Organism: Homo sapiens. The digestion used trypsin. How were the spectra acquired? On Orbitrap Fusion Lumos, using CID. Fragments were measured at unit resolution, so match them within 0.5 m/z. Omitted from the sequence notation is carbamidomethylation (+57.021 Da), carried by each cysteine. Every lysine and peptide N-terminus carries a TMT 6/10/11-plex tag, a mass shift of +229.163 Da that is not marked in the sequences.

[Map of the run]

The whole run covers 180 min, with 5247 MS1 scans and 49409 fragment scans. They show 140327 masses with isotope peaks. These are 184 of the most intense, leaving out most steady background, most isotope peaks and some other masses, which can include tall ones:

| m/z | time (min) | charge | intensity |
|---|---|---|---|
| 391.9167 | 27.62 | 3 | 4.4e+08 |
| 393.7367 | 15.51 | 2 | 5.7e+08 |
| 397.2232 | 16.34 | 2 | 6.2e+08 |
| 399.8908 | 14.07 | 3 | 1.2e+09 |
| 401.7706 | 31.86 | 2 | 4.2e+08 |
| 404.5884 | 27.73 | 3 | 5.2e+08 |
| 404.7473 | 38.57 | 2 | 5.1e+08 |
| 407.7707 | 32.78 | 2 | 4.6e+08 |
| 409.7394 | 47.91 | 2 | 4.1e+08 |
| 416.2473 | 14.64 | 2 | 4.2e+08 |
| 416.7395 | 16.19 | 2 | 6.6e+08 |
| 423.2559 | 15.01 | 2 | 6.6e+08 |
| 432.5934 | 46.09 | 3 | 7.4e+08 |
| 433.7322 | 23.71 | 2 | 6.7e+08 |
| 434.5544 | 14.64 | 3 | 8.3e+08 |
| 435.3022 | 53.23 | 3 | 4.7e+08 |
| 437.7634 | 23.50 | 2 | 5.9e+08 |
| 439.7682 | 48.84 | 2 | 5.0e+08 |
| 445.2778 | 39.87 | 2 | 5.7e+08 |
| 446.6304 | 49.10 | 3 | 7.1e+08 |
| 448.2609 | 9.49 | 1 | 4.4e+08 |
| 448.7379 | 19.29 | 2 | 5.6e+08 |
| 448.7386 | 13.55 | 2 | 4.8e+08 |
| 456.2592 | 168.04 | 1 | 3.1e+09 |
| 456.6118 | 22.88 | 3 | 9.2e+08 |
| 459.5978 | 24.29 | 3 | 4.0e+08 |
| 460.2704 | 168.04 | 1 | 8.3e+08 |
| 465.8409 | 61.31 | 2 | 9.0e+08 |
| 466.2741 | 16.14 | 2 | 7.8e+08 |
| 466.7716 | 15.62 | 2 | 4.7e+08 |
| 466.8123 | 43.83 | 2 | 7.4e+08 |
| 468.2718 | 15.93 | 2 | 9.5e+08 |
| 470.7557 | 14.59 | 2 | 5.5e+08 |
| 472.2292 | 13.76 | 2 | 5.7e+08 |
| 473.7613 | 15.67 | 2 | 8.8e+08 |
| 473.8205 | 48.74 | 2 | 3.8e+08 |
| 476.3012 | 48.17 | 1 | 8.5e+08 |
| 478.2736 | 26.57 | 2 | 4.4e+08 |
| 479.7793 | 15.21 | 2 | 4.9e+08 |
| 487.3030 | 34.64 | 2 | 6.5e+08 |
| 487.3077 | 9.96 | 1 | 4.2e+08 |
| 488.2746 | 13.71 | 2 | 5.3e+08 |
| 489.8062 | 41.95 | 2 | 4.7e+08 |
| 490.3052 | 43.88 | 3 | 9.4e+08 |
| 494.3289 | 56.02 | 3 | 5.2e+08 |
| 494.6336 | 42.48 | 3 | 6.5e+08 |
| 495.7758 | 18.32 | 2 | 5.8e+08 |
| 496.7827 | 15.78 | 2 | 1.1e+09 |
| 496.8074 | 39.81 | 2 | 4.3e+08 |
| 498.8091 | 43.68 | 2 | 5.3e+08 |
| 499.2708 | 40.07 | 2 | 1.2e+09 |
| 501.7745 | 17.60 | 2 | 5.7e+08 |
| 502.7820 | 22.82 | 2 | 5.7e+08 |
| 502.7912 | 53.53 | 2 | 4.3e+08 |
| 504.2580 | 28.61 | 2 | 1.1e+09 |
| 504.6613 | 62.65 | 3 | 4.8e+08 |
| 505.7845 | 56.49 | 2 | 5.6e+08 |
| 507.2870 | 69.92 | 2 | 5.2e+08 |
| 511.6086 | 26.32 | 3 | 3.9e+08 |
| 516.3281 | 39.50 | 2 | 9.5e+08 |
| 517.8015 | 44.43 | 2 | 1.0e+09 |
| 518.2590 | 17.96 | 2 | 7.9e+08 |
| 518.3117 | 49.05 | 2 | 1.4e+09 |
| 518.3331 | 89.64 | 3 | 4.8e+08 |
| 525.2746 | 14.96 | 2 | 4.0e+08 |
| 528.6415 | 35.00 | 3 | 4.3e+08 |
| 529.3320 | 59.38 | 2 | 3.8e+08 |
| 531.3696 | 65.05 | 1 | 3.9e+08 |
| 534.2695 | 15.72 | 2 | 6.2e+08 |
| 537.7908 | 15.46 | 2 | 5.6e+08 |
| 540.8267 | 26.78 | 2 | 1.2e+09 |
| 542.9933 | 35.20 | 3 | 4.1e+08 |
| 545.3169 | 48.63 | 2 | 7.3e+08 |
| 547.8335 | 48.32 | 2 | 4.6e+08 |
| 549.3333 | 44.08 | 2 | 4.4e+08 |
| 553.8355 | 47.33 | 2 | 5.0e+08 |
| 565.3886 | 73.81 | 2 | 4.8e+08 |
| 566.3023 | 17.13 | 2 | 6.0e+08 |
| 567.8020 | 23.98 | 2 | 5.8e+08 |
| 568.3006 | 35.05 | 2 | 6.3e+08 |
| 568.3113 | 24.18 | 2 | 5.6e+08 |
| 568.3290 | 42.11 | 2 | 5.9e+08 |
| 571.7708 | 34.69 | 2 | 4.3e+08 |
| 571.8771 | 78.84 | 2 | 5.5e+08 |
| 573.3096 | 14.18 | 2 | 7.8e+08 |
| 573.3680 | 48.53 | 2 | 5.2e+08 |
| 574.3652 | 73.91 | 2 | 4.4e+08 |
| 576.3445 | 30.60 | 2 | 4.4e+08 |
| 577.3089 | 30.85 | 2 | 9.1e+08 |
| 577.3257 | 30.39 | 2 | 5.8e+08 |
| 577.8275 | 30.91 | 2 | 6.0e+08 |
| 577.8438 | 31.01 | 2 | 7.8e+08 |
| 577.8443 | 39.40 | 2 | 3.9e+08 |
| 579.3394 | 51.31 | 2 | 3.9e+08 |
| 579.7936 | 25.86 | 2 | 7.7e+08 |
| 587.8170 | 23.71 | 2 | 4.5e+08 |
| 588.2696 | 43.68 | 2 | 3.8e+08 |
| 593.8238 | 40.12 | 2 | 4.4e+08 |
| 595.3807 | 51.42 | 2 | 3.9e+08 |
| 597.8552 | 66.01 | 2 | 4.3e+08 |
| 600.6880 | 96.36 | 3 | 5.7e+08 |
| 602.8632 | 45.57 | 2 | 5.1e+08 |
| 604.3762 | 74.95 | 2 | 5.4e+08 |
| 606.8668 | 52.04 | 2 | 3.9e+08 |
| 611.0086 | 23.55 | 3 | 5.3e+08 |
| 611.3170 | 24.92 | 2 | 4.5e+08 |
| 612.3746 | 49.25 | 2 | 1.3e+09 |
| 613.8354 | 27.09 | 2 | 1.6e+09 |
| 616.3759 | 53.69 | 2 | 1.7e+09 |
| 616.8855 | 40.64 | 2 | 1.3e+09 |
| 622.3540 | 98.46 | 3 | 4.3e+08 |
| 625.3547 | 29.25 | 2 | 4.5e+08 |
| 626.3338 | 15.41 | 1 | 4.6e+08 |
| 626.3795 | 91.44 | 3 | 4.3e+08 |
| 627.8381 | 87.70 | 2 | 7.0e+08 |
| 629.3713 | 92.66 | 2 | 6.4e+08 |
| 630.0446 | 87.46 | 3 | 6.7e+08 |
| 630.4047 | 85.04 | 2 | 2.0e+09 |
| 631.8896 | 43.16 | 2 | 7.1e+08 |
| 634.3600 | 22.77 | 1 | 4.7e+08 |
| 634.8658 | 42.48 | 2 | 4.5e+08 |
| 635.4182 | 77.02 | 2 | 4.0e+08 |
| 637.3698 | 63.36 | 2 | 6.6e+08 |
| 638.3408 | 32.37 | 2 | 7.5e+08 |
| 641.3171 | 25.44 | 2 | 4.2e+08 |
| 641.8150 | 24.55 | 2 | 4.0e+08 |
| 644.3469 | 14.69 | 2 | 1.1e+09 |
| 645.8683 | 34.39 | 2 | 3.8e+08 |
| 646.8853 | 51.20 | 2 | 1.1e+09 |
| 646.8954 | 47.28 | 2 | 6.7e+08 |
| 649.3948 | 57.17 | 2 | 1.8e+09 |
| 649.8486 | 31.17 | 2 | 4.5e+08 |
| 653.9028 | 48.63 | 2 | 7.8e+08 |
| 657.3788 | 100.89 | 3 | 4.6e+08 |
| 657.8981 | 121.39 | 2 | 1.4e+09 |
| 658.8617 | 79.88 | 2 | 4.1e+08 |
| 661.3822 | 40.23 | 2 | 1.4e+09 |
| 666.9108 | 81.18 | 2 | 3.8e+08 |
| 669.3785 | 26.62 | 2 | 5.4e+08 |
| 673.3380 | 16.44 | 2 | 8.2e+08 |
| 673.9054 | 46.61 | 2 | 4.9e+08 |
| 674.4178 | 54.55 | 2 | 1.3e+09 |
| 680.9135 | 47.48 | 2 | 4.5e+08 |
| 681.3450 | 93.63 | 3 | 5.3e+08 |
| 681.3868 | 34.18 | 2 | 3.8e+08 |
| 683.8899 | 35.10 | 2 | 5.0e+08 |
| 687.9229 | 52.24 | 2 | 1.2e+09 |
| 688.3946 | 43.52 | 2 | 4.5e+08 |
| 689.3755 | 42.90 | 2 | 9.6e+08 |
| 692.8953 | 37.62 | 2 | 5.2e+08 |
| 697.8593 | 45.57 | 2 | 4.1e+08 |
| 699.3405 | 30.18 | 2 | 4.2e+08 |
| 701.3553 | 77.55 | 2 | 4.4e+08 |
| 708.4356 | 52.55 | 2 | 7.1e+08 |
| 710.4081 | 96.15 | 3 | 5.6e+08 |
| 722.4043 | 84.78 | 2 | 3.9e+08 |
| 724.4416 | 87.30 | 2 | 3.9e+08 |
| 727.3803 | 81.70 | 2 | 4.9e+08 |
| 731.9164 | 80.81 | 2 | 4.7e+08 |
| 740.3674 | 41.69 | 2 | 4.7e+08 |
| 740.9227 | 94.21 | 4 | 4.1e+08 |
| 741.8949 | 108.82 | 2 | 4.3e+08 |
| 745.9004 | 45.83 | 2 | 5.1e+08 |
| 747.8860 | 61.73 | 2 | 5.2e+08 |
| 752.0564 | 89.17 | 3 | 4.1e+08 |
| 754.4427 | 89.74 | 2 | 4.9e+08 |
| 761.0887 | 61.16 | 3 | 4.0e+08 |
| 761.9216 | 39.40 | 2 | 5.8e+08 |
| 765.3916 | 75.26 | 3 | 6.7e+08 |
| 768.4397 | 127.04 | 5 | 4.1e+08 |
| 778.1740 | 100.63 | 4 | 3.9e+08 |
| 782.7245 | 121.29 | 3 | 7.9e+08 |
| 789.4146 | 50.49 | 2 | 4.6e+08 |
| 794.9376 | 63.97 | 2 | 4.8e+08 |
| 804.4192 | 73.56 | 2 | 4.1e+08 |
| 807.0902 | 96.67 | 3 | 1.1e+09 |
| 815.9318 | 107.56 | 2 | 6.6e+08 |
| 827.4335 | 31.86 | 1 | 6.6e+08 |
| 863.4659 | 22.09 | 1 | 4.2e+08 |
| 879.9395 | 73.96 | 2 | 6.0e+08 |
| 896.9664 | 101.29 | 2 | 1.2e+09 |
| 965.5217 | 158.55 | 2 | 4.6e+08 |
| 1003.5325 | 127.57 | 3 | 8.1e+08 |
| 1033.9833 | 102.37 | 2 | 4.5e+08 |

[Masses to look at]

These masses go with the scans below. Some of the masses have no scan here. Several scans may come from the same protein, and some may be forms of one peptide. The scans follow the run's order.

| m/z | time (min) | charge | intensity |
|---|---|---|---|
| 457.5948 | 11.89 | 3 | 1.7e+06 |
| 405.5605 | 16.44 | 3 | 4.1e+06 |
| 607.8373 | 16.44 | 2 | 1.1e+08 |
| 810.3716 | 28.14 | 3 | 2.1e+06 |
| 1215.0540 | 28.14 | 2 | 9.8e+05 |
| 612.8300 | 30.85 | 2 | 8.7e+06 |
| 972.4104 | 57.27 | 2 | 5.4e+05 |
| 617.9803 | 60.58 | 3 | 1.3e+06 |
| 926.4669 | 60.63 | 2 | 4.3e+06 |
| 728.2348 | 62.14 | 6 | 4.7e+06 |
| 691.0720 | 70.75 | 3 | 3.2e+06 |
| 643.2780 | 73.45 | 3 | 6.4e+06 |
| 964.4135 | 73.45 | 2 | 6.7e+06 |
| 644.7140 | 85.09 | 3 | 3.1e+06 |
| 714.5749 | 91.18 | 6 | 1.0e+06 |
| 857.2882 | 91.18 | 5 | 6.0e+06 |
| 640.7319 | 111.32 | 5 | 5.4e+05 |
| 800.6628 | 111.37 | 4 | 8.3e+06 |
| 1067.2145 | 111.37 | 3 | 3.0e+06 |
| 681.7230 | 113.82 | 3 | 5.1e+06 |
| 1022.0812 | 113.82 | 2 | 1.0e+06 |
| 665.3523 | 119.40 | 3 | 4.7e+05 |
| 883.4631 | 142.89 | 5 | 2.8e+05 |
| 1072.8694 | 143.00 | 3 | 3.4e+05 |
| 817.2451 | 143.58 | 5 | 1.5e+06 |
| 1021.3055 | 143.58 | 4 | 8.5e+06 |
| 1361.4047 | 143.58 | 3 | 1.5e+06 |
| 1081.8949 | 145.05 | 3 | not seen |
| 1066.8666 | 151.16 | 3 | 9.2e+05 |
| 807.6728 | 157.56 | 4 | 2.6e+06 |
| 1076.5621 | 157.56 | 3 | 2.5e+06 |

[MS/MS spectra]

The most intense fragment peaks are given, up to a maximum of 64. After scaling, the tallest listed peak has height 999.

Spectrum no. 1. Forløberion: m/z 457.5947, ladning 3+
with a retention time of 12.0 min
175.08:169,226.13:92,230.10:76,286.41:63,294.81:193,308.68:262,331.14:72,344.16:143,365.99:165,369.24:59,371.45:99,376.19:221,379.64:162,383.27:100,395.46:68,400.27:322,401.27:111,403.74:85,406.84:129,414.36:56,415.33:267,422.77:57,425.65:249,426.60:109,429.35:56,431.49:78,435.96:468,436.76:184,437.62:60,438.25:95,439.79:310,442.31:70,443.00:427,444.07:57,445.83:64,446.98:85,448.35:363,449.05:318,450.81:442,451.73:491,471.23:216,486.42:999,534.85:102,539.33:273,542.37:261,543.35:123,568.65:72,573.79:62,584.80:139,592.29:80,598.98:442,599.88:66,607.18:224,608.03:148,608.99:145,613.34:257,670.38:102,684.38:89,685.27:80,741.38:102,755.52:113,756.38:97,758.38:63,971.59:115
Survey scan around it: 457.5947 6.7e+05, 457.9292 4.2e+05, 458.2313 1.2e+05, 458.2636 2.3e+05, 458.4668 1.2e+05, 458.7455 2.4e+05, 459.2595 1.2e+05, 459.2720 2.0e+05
First choice: RTEAAAAAPQR [almost certain]
From: BAG family molecular chaperone regulator 3 (BAG3, O95817)
Matched peaks:
175.08 y1
308.68 b3^2
344.16 b4^2
369.24 y8-H2O^2
379.64 b5^2
400.27 y3
401.27 y3+i
415.33 b6^2
443.00 y9^2
450.81 b7^2
451.73 precursor-H2O^3
471.23 y4
486.42 b8^2
534.85 b9^2
542.37 y5
543.35 y5+i
598.98 b10^2
613.34 y6
670.38 b4-NH3
684.38 y7
755.52 y8
758.38 b5
971.59 b8

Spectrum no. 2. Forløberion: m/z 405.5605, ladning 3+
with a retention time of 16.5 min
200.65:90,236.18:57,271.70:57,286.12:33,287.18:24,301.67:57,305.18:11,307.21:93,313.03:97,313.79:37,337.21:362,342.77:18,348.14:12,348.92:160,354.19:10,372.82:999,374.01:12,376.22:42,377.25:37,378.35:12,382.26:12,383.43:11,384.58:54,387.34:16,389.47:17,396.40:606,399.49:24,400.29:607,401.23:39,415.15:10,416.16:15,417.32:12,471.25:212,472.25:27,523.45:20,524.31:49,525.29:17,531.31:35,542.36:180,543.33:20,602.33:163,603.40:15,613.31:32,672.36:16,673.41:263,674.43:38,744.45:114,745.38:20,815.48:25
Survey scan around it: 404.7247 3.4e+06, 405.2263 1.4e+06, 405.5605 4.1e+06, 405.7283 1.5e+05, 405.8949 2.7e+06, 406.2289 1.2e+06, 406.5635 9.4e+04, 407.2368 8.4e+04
Compared with scan 1, this peptide measures about 156.10 Da lighter. The peaks in common include scan 1's y3, y4, y5 and y6. Moved by the same mass, divided by the ion's charge: that scan's b5 to 602.33 (b4 here), b6^2 to 337.21 (b5^2 here), b7^2 to 372.82 (b6^2 here), b8 to 815.48 (b7 here).
First choice: TEAAAAAPQR [almost certain]
From: BAG family molecular chaperone regulator 3 (BAG3, O95817)
Matched peaks:
200.65 y3^2
236.18 y4^2
271.70 y5^2
286.12 y2-NH3
307.21 y6^2
337.21 b5^2
372.82 b6^2
400.29 y3
401.23 y3+i
471.25 y4
472.25 y4+i
531.31 b3
542.36 y5
543.33 y5+i
602.33 b4
603.40 b4+i
613.31 y6
673.41 b5
674.43 b5+i
744.45 b6
745.38 b6+i
815.48 b7

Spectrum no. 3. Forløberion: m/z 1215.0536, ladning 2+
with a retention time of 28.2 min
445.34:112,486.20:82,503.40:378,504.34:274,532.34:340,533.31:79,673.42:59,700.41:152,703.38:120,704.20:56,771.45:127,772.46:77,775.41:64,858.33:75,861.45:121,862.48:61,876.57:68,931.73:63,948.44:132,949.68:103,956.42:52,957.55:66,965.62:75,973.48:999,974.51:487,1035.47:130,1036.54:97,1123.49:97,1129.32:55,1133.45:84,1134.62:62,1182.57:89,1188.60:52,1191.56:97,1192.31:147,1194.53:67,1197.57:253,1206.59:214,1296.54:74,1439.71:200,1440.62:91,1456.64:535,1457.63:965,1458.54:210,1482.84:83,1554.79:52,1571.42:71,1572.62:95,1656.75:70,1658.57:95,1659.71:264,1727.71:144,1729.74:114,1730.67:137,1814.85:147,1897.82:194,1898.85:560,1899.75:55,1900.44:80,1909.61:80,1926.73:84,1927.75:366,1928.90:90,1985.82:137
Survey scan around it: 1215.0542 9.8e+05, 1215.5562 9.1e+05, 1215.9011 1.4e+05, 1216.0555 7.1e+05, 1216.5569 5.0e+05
First choice: SQSPAASDCSSSSSSASLPSSGR [almost certain]
From: BAG family molecular chaperone regulator 3 (BAG3, O95817)
Matched peaks:
445.34 b2
486.20 y5-NH3
503.40 y5
532.34 b3
533.31 b3+i
700.41 b5
703.38 y7
704.20 y7+i
771.45 b6
772.46 b6+i
858.33 b7
861.45 y9
862.48 y9+i
948.44 y10
956.42 b8-NH3
973.48 b8
974.51 b8+i
1035.47 y11
1036.54 y11+i
1133.45 b9
1134.62 b9+i
1191.56 y13-H2O
1296.54 y14
1439.71 y15-NH3
1440.62 y15-NH3+i
1456.64 y15
1554.79 y16-NH3
1658.57 y17
1729.74 y18
1730.67 y18+i
1897.82 y20
1898.85 a18
1926.73 b18

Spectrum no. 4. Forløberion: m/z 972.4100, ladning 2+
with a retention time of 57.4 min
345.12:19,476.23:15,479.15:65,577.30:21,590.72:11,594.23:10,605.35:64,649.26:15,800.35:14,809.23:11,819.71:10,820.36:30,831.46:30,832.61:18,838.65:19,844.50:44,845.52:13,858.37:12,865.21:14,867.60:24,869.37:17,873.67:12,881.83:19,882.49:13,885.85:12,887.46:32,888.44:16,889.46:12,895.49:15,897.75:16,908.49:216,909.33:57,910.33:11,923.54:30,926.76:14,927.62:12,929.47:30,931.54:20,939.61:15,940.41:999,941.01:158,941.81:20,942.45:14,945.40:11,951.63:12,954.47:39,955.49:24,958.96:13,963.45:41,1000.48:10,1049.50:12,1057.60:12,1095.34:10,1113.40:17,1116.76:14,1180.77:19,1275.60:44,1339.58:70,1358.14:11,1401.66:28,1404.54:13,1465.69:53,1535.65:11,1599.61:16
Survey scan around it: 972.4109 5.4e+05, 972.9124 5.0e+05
First choice: DMEPEM(ox)VCIDSCGR [highly likely]
From: Exosome complex component RRP40 (EXOSC3, Q9NQT5)
Matched peaks:
479.15 y4
605.35 b3
831.46 b5
832.61 b5+i
867.60 y7
963.45 precursor-H2O^2
1339.58 y11
1465.69 b10

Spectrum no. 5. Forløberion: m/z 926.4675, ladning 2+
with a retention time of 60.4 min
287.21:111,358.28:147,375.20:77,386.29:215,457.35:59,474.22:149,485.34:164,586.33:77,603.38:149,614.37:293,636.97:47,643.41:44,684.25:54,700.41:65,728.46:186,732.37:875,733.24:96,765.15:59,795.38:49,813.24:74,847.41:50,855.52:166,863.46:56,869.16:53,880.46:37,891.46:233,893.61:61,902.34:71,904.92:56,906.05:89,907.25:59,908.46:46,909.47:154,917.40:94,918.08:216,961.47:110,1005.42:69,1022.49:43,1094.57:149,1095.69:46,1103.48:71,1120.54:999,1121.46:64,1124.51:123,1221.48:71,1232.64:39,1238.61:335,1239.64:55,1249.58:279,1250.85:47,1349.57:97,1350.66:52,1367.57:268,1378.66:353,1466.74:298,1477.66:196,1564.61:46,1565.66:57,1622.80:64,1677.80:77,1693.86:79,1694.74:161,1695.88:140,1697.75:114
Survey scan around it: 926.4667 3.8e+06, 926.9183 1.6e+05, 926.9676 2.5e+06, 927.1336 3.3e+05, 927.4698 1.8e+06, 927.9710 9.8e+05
First choice: GVVENYNDEEVSIR [almost certain]
From: Ubiquitin carboxyl-terminal hydrolase 1 (USP1, O94782)
Matched peaks:
287.21 b1
358.28 a2
375.20 y3
386.29 b2
474.22 y4
485.34 b3
603.38 y5
614.37 b4
684.25 y11^2
700.41 a5
728.46 b5
732.37 y6
733.24 y6+i
847.41 y7
863.46 a6
891.46 b6
917.40 precursor-H2O^2
961.47 y8
1005.42 b7
1103.48 b8-NH3
1120.54 b8
1121.46 b8+i
1124.51 y9
1232.64 b9-NH3
1238.61 y10
1239.64 y10+i
1249.58 b9
1349.57 y11-H2O
1367.57 y11
1378.66 b10
1466.74 y12
1477.66 b11
1564.61 b12
1565.66 y13
1677.80 b13

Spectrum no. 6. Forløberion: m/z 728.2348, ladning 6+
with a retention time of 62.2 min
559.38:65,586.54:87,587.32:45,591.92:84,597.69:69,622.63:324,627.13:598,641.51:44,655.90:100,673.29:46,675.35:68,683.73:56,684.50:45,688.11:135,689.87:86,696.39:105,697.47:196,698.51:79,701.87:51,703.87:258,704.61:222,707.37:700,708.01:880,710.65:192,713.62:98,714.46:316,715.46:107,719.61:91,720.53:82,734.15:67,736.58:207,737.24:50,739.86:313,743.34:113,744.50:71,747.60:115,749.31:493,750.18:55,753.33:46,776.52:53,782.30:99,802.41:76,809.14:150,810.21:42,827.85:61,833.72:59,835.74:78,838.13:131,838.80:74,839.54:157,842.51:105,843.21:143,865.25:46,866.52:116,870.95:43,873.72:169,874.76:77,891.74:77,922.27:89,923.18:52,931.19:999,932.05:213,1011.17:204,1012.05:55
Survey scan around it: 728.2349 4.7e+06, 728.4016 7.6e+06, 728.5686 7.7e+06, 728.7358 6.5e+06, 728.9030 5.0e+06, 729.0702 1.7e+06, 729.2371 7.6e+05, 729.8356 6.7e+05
First choice: SLENETLNKEEDCHSPTSKPPKPDQPLK [almost certain]
From: Eukaryotic translation initiation factor 4B (EIF4B, P23588)
Matched peaks:
559.38 b3
586.54 y3
673.29 b4
696.39 y4-H2O
697.47 y4-NH3
698.51 y4-NH3+i
714.46 y4
715.46 y4+i
749.31 b15^3
802.41 b5
809.14 b10^2
931.19 b12^2
1011.17 b13^2

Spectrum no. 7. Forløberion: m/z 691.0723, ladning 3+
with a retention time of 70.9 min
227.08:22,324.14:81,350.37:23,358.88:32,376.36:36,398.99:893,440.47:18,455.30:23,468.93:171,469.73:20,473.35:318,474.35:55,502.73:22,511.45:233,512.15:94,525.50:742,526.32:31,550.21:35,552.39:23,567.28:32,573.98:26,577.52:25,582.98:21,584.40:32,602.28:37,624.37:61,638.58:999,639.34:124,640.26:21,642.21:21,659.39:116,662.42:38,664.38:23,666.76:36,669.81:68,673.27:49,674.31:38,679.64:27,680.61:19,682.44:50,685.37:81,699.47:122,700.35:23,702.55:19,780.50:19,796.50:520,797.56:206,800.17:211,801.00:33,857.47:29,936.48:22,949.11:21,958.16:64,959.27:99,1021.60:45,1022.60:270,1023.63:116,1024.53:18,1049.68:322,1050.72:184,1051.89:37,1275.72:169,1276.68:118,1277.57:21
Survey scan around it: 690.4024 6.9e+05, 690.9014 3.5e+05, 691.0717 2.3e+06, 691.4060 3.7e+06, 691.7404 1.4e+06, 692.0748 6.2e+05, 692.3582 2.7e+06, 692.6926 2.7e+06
First choice: EKYGIPEPPEPK [almost certain]
From: RNA-binding protein 5 (RBM5, P52756) (or a close relative)
Matched peaks:
358.88 b2^2
376.36 y1
398.99 y5^2
455.30 y2-H2O
468.93 b4^2
473.35 y2
474.35 y2+i
512.15 y7^2
525.50 b5^2
573.98 b6^2
584.40 y3-H2O
602.28 y3
638.58 b7^2
682.44 y4-NH3
685.37 precursor-H2O^3
699.47 y4
700.35 y4+i
796.50 y5
797.56 y5+i
800.17 b10^2
936.48 b4
1022.60 y7
1023.63 y7+i
1049.68 b5
1050.72 b5+i
1275.72 b7
1276.68 b7+i

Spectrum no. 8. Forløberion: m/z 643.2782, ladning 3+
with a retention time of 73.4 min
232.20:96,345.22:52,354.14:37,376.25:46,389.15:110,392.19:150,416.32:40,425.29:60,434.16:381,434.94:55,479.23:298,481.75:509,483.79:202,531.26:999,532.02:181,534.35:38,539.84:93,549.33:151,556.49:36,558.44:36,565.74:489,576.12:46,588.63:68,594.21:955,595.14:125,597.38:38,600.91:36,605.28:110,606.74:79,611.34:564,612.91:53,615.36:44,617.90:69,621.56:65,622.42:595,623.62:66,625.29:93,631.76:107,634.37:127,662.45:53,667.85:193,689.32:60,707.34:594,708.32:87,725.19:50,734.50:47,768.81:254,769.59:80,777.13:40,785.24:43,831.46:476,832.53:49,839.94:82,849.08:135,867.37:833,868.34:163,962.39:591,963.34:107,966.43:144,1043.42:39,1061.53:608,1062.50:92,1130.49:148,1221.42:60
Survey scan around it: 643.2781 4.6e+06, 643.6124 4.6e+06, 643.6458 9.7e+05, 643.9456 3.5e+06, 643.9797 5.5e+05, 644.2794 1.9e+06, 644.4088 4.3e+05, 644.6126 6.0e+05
Relative to scan 4, this peptide measures about 15.99 Da lighter. Recurring here: scan 4's b3, b5, y4 and y7.
First choice: DMEPEMVCIDSCGR [almost certain]
From: Exosome complex component RRP40 (EXOSC3, Q9NQT5)
Matched peaks:
232.20 y2
345.22 b1
354.14 y6^2
392.19 y3
425.29 y7-H2O^2
434.16 y7^2
479.23 y4
481.75 b6^2
483.79 y8^2
531.26 b7^2
549.33 y9^2
594.21 y5
595.14 y5+i
605.28 b3
611.34 b8^2
662.45 y11^2
667.85 b9^2
689.32 y6-H2O
707.34 y6
708.32 y6+i
768.81 b11^2
831.46 b5
832.53 b5+i
839.94 b12-H2O^2
849.08 b12^2
867.37 y7
868.34 y7+i
962.39 b6
963.34 b6+i
966.43 y8
1043.42 b7-H2O
1061.53 b7
1062.50 b7+i
1221.42 b8

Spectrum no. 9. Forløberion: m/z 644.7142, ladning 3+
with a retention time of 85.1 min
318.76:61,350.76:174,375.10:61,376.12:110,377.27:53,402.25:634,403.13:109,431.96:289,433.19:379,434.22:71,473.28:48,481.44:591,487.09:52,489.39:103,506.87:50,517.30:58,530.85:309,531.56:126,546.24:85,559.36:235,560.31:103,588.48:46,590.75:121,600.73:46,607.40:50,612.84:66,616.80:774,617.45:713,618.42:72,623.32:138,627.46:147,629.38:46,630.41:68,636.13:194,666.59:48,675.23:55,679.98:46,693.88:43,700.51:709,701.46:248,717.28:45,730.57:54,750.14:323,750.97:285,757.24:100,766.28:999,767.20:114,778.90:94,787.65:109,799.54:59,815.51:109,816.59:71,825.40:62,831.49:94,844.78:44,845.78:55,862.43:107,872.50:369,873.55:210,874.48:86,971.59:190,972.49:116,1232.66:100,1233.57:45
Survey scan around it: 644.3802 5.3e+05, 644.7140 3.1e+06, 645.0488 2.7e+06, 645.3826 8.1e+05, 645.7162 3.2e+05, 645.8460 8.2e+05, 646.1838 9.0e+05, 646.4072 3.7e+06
First choice: GDPHILVVGDPGLGK [almost certain]
From: DNA helicase MCM8 (MCM8, Q9UJA3)
Matched peaks:
318.76 b4^2
350.76 y5^2
376.12 y1
402.25 b2
403.13 b2+i
431.96 b6^2
433.19 y2
434.22 y2+i
481.44 b7^2
530.85 b8^2
546.24 y3
559.36 b9^2
616.80 b10^2
636.13 b4
693.88 b12^2
700.51 y5
701.46 y5+i
750.14 b13^2
766.28 y13^2
778.90 b14^2
815.51 y6
816.59 y6+i
862.43 b6
872.50 y7
873.55 y7+i
971.59 y8
972.49 y8+i
1232.66 b10
1233.57 b10+i

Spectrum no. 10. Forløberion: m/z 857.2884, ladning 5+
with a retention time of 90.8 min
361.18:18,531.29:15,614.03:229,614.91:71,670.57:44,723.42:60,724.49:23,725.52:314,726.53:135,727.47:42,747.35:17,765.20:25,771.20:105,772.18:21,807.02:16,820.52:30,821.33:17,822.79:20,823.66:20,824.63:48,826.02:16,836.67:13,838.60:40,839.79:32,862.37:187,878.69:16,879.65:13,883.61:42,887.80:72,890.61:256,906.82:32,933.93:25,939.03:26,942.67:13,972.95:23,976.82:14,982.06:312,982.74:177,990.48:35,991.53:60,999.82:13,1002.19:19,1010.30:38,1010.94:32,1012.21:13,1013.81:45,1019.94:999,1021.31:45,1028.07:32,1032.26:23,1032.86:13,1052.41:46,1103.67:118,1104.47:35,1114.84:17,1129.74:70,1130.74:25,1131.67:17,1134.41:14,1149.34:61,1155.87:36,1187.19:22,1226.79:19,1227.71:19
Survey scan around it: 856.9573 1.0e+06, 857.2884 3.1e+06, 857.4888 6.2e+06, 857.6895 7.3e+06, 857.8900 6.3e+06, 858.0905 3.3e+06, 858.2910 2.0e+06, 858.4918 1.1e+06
First choice: ETAPVSQPENKPESKPGPVGPELPPGHIPIQVIR [almost certain]
From: BAG family molecular chaperone regulator 3 (BAG3, O95817)
Matched peaks:
614.03 y11^2
670.57 y12^2
725.52 y6
726.53 y6+i
838.60 y7
982.06 b22^3
1019.94 b23^3
1103.67 b26^3
1129.74 y10
1130.74 y10+i
1155.87 b15^2

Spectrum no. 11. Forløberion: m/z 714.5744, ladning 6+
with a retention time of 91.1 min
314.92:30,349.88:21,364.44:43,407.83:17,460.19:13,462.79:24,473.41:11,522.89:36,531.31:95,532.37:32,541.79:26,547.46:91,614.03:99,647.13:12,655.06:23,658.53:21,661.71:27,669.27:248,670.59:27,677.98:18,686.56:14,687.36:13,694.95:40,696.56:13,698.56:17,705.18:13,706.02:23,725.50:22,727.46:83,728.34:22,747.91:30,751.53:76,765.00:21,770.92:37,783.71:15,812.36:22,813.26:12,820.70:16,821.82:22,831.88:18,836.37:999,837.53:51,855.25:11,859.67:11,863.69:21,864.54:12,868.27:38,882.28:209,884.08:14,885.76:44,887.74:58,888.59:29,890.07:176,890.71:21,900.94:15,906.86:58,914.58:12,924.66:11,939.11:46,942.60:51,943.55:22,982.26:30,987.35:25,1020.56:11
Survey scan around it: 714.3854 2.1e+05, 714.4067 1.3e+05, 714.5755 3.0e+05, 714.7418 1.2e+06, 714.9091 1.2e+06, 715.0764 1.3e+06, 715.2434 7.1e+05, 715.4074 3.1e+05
First choice: ETAPVSQPENKPESKPGPVGPELPPGHIPIQVIR [highly likely]
From: BAG family molecular chaperone regulator 3 (BAG3, O95817)
Matched peaks:
531.31 b3
532.37 b3+i
614.03 y11^2
725.50 y6
727.46 b5
728.34 b5+i
942.60 b7
943.55 b7+i
987.35 y19^2

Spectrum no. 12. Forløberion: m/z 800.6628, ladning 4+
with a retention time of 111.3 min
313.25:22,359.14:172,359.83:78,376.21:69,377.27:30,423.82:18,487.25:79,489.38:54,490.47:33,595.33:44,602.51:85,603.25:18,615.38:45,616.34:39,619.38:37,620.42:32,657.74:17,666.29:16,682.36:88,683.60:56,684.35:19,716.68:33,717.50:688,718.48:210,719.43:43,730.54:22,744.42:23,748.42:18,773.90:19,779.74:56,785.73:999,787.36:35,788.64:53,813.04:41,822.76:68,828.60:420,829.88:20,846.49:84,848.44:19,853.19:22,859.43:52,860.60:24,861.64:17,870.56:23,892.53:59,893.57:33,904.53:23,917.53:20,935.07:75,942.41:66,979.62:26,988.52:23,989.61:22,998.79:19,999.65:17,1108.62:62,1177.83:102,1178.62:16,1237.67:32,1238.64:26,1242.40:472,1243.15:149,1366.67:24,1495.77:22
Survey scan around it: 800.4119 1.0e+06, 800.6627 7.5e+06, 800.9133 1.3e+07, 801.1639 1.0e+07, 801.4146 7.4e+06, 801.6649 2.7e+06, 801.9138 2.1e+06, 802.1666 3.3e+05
First choice: FAFSPLSEEEEEDEQKEPMLK [almost certain]
From: Transmembrane protein 87A (TMEM87A, Q8NBN3)
Matched peaks:
359.14 y4^2 or y1-NH3
376.21 y1
377.27 b1
489.38 y2
595.33 b3
602.51 y6^2
682.36 b4
717.50 y4
718.48 y4+i
788.64 y9^2
813.04 b12^2
828.60 y5-H2O or b17^3
846.49 y5
853.19 y10^2
870.56 b13^2
892.53 b6
893.57 b6+i
935.07 b14^2
979.62 b7
1108.62 b8
1177.83 b16^2
1237.67 b9
1238.64 b9+i
1242.40 b17^2
1366.67 b10
1495.77 b11

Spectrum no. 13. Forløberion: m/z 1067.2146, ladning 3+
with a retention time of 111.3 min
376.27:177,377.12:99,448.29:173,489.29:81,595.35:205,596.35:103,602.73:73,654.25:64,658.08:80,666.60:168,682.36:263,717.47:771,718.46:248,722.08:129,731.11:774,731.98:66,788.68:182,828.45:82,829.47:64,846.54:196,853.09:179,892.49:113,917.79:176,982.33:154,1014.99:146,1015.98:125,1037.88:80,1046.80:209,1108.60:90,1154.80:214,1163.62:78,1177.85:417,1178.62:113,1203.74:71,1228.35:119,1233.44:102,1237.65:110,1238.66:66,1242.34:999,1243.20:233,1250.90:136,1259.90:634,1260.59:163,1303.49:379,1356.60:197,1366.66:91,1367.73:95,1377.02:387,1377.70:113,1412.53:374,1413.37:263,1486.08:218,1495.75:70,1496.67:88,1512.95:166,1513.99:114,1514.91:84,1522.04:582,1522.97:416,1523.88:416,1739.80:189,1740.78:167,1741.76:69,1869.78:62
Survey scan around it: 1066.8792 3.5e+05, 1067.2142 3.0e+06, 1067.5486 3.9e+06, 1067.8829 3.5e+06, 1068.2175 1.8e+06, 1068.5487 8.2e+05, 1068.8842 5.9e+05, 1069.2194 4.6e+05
The same neutral mass as scan 12, at another charge and at about the same time. Recurring here: that scan's b17^2, y1, y2, y4, y5, y6^2, y9^2 and y10^2.
First choice: FAFSPLSEEEEEDEQKEPMLK [almost certain]
From: Transmembrane protein 87A (TMEM87A, Q8NBN3)
Matched peaks:
376.27 y1
448.29 b2
489.29 y2
595.35 b3
596.35 b3+i
602.73 y6^2
666.60 y7^2
682.36 b4
717.47 y4
718.46 y4+i
731.11 y8^2
788.68 y9^2
828.45 y5-H2O
846.54 y5
853.09 y10^2
892.49 b6
917.79 y11^2
982.33 y12^2
1046.80 y13^2
1108.60 b8
1154.80 y15^2
1177.85 b16^2
1203.74 y6
1237.65 b9
1238.66 b9+i
1242.34 b17^2
1259.90 y17^2
1303.49 y18^2
1356.60 b19^2
1366.66 b10
1367.73 y19-H2O^2
1377.02 y19^2
1412.53 y20^2 or b20^2
1495.75 b11
1739.80 b13
1740.78 b13+i

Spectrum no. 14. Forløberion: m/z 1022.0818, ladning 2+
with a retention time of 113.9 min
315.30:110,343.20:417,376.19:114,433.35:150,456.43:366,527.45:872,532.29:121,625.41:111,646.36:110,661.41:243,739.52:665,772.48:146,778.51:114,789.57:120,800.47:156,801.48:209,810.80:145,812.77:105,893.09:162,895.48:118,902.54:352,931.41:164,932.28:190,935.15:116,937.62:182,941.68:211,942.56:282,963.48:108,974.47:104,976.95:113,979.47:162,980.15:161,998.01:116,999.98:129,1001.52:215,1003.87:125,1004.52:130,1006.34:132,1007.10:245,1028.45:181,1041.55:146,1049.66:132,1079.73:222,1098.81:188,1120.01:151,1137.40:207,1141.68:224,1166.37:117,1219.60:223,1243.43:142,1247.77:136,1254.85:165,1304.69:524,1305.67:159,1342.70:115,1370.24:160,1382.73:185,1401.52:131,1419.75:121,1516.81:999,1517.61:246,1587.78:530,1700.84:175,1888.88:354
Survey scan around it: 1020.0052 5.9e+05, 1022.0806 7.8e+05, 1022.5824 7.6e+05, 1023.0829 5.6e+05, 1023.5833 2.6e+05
First choice: LLAPDCEIIQEVGK [almost certain]
From: Exosome complex component RRP40 (EXOSC3, Q9NQT5)
Matched peaks:
315.30 a1
343.20 b1
376.19 y1
433.35 y2
456.43 b2
527.45 b3
532.29 y3
661.41 y4
739.52 b5
772.48 y5-NH3
789.57 y5
902.54 y6
1028.45 b7
1141.68 b8
1304.69 y9
1305.67 y9+i
1382.73 b10
1419.75 y10
1516.81 y11
1517.61 y11+i
1587.78 y12
1700.84 y13

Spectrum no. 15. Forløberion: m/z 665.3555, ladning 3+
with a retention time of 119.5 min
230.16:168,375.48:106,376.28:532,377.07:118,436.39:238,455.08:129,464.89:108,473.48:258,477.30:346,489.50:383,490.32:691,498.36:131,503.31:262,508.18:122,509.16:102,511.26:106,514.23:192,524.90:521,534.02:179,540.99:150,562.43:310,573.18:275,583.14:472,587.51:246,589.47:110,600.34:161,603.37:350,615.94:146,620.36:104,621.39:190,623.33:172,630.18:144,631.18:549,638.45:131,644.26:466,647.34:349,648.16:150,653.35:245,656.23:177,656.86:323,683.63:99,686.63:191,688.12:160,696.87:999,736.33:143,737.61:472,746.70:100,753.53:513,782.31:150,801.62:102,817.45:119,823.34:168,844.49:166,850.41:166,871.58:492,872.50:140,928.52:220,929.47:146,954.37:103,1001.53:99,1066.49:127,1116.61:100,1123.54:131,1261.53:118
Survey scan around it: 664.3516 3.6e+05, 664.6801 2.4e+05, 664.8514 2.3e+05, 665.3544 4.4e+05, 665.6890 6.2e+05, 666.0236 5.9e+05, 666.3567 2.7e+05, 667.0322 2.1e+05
First choice: SPLSFFSAGPATVAAADR [about even]
From: Transmembrane protein 87A (TMEM87A, Q8NBN3), if the peptide is right
Matched peaks:
436.39 y9^2
464.89 y10^2
503.31 y5
562.43 b9^2
688.12 b12-H2O^2
696.87 b12^2
737.61 b13-H2O^2
746.70 b13^2
817.45 b15^2
871.58 y9
872.50 y9+i
928.52 y10
929.47 y10+i
1066.49 b8
1123.54 b9

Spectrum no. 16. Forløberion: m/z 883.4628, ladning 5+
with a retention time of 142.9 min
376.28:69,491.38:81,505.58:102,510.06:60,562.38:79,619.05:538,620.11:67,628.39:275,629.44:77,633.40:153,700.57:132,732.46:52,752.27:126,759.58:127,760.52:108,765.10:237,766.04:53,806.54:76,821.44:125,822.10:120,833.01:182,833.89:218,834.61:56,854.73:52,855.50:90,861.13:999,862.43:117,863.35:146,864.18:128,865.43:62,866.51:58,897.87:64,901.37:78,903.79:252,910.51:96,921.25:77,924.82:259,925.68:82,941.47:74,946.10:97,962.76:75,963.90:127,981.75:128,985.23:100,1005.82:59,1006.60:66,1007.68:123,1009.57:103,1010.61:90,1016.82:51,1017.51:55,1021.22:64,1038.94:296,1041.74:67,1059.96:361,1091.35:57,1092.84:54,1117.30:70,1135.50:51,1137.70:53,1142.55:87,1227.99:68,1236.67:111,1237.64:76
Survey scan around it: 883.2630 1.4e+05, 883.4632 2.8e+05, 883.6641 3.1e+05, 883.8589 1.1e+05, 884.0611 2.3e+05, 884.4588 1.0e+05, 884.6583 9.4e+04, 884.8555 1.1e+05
First choice: AIDVPGQVQVYELQPSNLEADQPLQAIMEM(ox)GAVAADK [more likely than not]; alternatively AIDVPGQVQVYELQPSNLEADQPLQAIM(ox)EMGAVAADK [less likely]
The doubt is over which residue is modified.
From: BAG family molecular chaperone regulator 3 (BAG3, O95817)
Matched peaks (top candidate):
376.28 y1
491.38 y2
562.38 y3
619.05 b10^2
628.39 b4
629.44 b4+i
633.40 y4
700.57 b11^2
732.46 y5
765.10 b12^2
910.51 b7
1007.68 y8
1009.57 b8
1091.35 b18^2
1117.30 y19^2
1137.70 b9
1236.67 b10
1237.64 b10+i

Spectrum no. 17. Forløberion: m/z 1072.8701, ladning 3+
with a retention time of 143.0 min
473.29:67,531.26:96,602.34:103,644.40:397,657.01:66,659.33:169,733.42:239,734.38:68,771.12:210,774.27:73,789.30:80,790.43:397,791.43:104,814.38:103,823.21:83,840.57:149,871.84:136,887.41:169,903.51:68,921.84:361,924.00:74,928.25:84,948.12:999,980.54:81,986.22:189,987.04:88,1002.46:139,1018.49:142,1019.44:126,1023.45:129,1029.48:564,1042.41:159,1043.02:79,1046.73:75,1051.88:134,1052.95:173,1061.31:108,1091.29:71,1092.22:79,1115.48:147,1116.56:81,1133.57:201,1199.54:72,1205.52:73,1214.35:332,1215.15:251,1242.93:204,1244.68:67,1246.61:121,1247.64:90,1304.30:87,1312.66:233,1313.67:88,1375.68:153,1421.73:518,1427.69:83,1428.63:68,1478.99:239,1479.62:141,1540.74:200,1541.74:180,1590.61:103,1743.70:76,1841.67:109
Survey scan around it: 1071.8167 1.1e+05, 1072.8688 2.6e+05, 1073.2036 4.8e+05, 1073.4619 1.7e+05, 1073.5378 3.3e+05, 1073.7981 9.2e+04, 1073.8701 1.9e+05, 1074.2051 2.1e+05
First choice: DGELPVEDDIDLSDVELDDLGKDEL [almost certain]
From: Protein disulfide-isomerase A6 (PDIA6, Q15084)
Matched peaks:
531.26 b3
644.40 b4
657.01 b10^2
733.42 y4
734.38 y4+i
771.12 b12^2
790.43 y5
791.43 y5+i
814.38 b13^2
840.57 b6
871.84 b14^2
903.51 y6
921.84 b15^2
986.22 b16^2
1018.49 y7
1042.41 b17^2
1091.29 b18-H2O^2
1115.48 y18-H2O^2 or y8-H2O
1133.57 y8
1199.54 b9
1214.35 b20^2
1242.93 b21^2
1246.61 y9
1247.64 y9+i
1312.66 b10
1313.67 b10+i
1375.68 y10
1427.69 b11
1428.63 b11+i
1478.99 b23^2
1540.74 b12
1541.74 b12+i

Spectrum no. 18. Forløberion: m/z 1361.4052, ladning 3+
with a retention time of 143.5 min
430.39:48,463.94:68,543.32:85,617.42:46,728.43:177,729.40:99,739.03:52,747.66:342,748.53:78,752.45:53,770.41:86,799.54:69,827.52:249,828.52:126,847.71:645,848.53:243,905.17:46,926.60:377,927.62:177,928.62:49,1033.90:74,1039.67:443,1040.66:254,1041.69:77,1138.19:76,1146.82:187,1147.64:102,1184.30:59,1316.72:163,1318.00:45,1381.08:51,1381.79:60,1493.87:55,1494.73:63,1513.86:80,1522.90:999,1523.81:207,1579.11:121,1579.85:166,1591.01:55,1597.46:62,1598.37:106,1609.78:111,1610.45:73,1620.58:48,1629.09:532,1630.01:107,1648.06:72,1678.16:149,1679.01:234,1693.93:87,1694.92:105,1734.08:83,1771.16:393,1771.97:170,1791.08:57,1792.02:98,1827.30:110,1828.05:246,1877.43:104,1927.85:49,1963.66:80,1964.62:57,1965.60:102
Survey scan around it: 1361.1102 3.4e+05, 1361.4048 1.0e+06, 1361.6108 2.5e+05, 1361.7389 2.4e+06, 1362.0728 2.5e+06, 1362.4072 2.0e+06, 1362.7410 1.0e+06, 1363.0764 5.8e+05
First choice: TVLGQVVLPGEELLLPEQEDAEGPGGAVERPLSLNAR [highly likely]
From: Exosome complex component RRP40 (EXOSC3, Q9NQT5)
Matched peaks:
430.39 b2
543.32 b3 or y5-NH3
728.43 b5
729.40 b5+i
747.66 y15^2
752.45 y7-H2O
770.41 y7
799.54 a6
827.52 b6
828.52 b6+i
847.71 y17^2
905.17 y18^2
926.60 y8 or b7
1039.67 b8
1040.66 b8+i
1146.82 y22^2
1493.87 y15
1494.73 y15+i
1579.11 y30^2 or b29^2
1648.06 b30-H2O^2
1678.16 y32^2 or b14
1693.93 y17
1694.92 y17+i
1791.08 b15
1827.30 y35^2

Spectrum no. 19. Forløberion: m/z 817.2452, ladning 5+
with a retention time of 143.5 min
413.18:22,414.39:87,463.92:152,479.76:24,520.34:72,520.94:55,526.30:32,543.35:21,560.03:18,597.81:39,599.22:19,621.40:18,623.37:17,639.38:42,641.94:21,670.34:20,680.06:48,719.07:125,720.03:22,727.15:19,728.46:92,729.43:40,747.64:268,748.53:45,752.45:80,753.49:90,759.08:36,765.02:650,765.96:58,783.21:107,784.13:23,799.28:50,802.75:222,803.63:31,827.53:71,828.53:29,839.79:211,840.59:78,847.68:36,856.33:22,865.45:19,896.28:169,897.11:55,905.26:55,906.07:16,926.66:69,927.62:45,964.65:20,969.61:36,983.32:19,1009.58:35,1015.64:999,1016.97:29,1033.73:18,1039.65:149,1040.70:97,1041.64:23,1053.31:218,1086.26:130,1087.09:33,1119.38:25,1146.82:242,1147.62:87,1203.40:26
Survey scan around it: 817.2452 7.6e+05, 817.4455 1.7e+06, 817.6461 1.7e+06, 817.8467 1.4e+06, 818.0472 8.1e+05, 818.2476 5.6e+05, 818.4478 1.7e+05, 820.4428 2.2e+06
Same neutral mass as scan 18, in a different charge state and at about the same time. Shared peaks include that scan's b5, b6, b8, y15^2 and y22^2.
First choice: TVLGQVVLPGEELLLPEQEDAEGPGGAVERPLSLNAR [almost certain]
From: Exosome complex component RRP40 (EXOSC3, Q9NQT5)
Matched peaks:
414.39 b6^2
463.92 y8^2 or b7^2
641.94 y12^2
670.34 y13^2
719.07 y14^2
728.46 b5
729.43 b5+i
747.64 y15^2
752.45 y7-H2O
753.49 y7-NH3
765.02 y22^3
783.21 b13^2
802.75 y23^3
827.53 b6
828.53 b6+i
969.61 y19^2
1015.64 y29^3
1039.65 b8
1040.70 b8+i
1086.26 y31^3
1146.82 y22^2

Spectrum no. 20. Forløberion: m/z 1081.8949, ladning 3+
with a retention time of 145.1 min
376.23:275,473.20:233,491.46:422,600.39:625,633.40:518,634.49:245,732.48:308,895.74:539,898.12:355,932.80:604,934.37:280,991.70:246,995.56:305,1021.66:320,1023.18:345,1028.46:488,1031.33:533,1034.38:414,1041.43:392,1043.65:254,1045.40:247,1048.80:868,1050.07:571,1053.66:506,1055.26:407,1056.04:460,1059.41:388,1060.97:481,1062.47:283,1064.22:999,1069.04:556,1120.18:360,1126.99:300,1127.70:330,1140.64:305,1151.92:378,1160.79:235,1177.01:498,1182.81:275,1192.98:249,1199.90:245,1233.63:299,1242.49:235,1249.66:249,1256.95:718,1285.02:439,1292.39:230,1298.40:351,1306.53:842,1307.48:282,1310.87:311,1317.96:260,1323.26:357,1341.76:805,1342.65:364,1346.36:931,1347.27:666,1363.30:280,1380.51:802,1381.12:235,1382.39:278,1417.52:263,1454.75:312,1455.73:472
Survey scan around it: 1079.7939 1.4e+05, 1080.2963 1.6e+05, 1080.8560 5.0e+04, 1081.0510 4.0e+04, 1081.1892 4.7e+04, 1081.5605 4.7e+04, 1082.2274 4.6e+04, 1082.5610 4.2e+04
First choice: ELQPSNLEADQPLQAIM(ox)EMGAVAADK [highly likely]
From: BAG family molecular chaperone regulator 3 (BAG3, O95817)
Matched peaks:
376.23 y1
473.20 y2-H2O
491.46 y2
600.39 b3
633.40 y4
634.49 y4+i
732.48 y5
895.74 y15^2
932.80 b15^2
991.70 y8
1043.65 y18-H2O^2
1062.47 b17^2
1126.99 b18^2
1140.64 b8
1192.98 b19^2
1249.66 y10-H2O
1256.95 b21^2
1306.53 b22^2
1341.76 b23^2
1380.51 y11
1454.75 b11

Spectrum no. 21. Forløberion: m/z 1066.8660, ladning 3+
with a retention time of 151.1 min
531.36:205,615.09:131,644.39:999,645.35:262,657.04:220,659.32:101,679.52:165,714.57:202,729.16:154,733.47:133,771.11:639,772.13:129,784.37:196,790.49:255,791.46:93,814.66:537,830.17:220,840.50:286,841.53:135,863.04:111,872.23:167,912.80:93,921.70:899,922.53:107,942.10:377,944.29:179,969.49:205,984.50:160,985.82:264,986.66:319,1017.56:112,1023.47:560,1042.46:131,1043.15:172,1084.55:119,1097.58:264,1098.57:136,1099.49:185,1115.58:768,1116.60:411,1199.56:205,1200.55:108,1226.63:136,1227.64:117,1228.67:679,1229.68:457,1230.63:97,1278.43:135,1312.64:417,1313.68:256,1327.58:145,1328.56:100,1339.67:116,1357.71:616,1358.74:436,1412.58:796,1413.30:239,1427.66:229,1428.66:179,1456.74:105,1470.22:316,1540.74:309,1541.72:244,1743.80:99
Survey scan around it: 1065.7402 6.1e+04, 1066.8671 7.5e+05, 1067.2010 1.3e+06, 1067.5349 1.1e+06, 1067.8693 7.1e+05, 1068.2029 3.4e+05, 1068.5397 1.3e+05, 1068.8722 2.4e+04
First choice: DGELPVEDDIDLSDVELDD(-h2o)LGKDEL [about even]; alternatively DGELPVEDDIDLSDVELD(-h2o)DLGKDEL [about even]
The doubt is over which residue is modified.
From: Protein disulfide-isomerase A6 (PDIA6, Q15084)
Matched peaks (top candidate):
531.36 b3
615.09 y9^2
644.39 b4
645.35 b4+i
679.52 y10^2
729.16 y11^2
733.47 y4
771.11 b12^2
790.49 y5
791.46 y5+i
814.66 b13^2
830.17 y13^2
840.50 b6
841.53 b6+i
863.04 b14-H2O^2
872.23 b14^2
921.70 b15^2
944.29 y15^2
969.49 b7
985.82 b16^2
1042.46 b17^2
1084.55 b8
1097.58 y8-H2O
1115.58 y8
1116.60 y8+i
1199.56 b9
1200.55 b9+i
1228.67 y9
1278.43 y21^2
1312.64 b10
1313.68 b10+i
1339.67 y10-H2O
1357.71 y10
1358.74 y10+i
1412.58 b22^2
1427.66 b11 or y24^2
1456.74 y11
1470.22 b23^2
1540.74 b12
1541.72 b12+i

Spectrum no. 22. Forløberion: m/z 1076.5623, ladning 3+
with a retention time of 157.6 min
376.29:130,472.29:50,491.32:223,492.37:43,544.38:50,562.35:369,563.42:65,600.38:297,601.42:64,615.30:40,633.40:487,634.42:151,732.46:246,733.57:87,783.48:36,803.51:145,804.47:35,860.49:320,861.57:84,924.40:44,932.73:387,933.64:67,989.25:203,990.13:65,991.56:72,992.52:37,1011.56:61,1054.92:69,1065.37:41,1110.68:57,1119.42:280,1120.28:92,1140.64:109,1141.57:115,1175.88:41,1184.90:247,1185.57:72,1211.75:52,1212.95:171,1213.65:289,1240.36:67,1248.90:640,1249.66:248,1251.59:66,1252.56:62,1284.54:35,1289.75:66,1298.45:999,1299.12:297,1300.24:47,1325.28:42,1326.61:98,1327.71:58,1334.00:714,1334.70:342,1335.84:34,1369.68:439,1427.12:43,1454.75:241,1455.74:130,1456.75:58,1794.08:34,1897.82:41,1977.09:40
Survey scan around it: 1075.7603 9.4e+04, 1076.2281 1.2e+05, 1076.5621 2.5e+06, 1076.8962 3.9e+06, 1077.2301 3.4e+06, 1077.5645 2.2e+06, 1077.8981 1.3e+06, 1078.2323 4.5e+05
Relative to scan 20, the neutral mass is about 16.00 Da lighter. Recurring here: scan 20's b8, b11, b15^2, y1, y2, y4, y5 and y8. Shifted by that mass, divided by the ion's charge: that scan's b18^2 to 1119.42, b19^2 to 1184.90, b21^2 to 1248.90, b22^2 to 1298.45, b23^2 to 1334.00.
First choice: ELQPSNLEADQPLQAIMEMGAVAADK [almost certain]
From: BAG family molecular chaperone regulator 3 (BAG3, O95817)
Matched peaks:
376.29 y1
472.29 b2
491.32 y2
492.37 y2+i
544.38 y3-H2O
562.35 y3
563.42 y3+i
600.38 b3
601.42 b3+i
615.30 y4-H2O
633.40 y4
634.42 y4+i
732.46 y5
733.57 y5+i
803.51 y6
804.47 y6+i
860.49 y7
861.57 y7+i
932.73 b15^2
989.25 b16^2
991.56 y8
992.52 y8+i
1011.56 b7
1119.42 b18^2
1140.64 b8
1184.90 b19^2
1211.75 b9
1212.95 b20^2
1248.90 b21^2
1251.59 y10
1252.56 y10+i
1298.45 b22^2
1326.61 b10
1327.71 b10+i
1334.00 b23^2
1369.68 b24^2
1454.75 b11
1455.74 b11+i
1977.09 b16

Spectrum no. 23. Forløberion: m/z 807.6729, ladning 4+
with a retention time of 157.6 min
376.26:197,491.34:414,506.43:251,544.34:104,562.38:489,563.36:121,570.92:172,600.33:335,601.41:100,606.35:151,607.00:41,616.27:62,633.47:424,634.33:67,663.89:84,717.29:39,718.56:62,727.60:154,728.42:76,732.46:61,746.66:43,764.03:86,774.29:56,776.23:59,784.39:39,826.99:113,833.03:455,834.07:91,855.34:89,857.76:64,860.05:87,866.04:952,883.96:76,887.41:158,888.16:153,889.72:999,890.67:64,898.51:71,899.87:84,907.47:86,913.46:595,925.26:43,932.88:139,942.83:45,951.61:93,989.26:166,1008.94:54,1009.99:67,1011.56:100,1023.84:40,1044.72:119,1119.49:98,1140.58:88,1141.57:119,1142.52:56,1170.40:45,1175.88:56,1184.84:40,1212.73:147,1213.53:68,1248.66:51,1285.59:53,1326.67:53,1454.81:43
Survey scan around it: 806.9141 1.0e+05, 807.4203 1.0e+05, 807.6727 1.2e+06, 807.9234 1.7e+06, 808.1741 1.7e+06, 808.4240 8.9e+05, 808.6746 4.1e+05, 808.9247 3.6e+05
Same neutral mass as scan 22, at another charge and at about the same time. The peaks in common include scan 22's b18^2, b19^2, b21^2, y1, y2, y3, y4 and y5.
First choice: ELQPSNLEADQPLQAIMEMGAVAADK [almost certain]
From: BAG family molecular chaperone regulator 3 (BAG3, O95817)
Matched peaks:
376.26 y1
491.34 y2
506.43 b7^2
544.34 y3-H2O
562.38 y3
563.36 y3+i
570.92 b8^2
600.33 b3
601.41 b3+i
606.35 b9^2
616.27 y4-NH3
633.47 y4
634.33 y4+i
663.89 b10^2
718.56 y12^2
732.46 y5
784.39 b5
833.03 b13^2
887.41 y15^2
898.51 b6
932.88 b15^2
951.61 y16^2
989.26 b16^2
1008.94 y17^2
1011.56 b7
1044.72 y18^2
1119.49 b18^2
1140.58 b8
1184.84 b19^2
1248.66 b21^2
1326.67 b10
1454.81 b11

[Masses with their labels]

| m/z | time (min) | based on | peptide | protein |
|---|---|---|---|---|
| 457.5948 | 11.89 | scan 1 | RTEAAAAAPQR | BAG3 |
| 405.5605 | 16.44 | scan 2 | TEAAAAAPQR | BAG3 |
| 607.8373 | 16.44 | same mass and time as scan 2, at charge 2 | TEAAAAAPQR | BAG3 |
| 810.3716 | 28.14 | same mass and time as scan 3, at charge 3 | SQSPAASDCSSSSSSASLPSSGR | BAG3 |
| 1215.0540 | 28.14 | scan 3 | SQSPAASDCSSSSSSASLPSSGR | BAG3 |
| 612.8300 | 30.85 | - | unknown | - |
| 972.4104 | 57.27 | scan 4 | DMEPEM(ox)VCIDSCGR | EXOSC3 |
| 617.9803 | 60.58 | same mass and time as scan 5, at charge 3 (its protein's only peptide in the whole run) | GVVENYNDEEVSIR | USP1 (rests on one peptide) |
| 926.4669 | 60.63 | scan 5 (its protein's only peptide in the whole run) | GVVENYNDEEVSIR | USP1 (rests on one peptide) |
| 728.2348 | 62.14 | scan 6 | SLENETLNKEEDCHSPTSKPPKPDQPLK | EIF4B |
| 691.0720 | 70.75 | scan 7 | EKYGIPEPPEPK | RBM5 (or a close relative) |
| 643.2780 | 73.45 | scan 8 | DMEPEMVCIDSCGR | EXOSC3 |
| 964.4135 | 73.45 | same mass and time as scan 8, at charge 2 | DMEPEMVCIDSCGR | EXOSC3 |
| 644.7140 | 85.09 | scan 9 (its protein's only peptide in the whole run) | GDPHILVVGDPGLGK | MCM8 (rests on one peptide) |
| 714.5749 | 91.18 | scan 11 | ETAPVSQPENKPESKPGPVGPELPPGHIPIQVIR | BAG3 |
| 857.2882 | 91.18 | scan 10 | ETAPVSQPENKPESKPGPVGPELPPGHIPIQVIR | BAG3 |
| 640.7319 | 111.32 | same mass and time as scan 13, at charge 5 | FAFSPLSEEEEEDEQKEPMLK | TMEM87A |
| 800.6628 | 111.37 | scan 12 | FAFSPLSEEEEEDEQKEPMLK | TMEM87A |
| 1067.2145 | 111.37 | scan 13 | FAFSPLSEEEEEDEQKEPMLK | TMEM87A |
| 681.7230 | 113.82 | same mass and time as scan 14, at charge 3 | LLAPDCEIIQEVGK | EXOSC3 |
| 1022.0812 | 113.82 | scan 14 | LLAPDCEIIQEVGK | EXOSC3 |
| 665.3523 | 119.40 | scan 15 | SPLSFFSAGPATVAAADR (uncertain) | TMEM87A, if the peptide is right |
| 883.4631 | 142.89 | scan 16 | AIDVPGQVQVYELQPSNLEADQPLQAIMEM(ox)GAVAADK (site uncertain) | BAG3 |
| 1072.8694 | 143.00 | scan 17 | DGELPVEDDIDLSDVELDDLGKDEL | PDIA6 |
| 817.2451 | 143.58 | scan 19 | TVLGQVVLPGEELLLPEQEDAEGPGGAVERPLSLNAR | EXOSC3 |
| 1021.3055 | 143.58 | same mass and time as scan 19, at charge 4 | TVLGQVVLPGEELLLPEQEDAEGPGGAVERPLSLNAR | EXOSC3 |
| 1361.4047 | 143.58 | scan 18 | TVLGQVVLPGEELLLPEQEDAEGPGGAVERPLSLNAR | EXOSC3 |
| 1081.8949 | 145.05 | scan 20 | ELQPSNLEADQPLQAIM(ox)EMGAVAADK | BAG3 |
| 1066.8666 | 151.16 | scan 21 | DGELPVEDDIDLSDVELDD(-h2o)LGKDEL (site uncertain) | PDIA6 |
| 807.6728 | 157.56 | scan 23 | ELQPSNLEADQPLQAIMEMGAVAADK | BAG3 |
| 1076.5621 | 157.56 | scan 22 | ELQPSNLEADQPLQAIMEMGAVAADK | BAG3 |

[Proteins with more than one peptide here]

- Scans 1, 2, 3, 10, 11, 16, 20, 22 and 23: 6 peptides of BAG family molecular chaperone regulator 3 (BAG3, O95817). These scans cover residues 123-133, 171-193, 310-343 and 498-534 of its 575 residues.
- Scans 4, 8, 14, 18 and 19: 3 peptides of Exosome complex component RRP40 (EXOSC3, Q9NQT5). These scans cover residues 22-58, 173-186 and 210-223 of its 275 residues.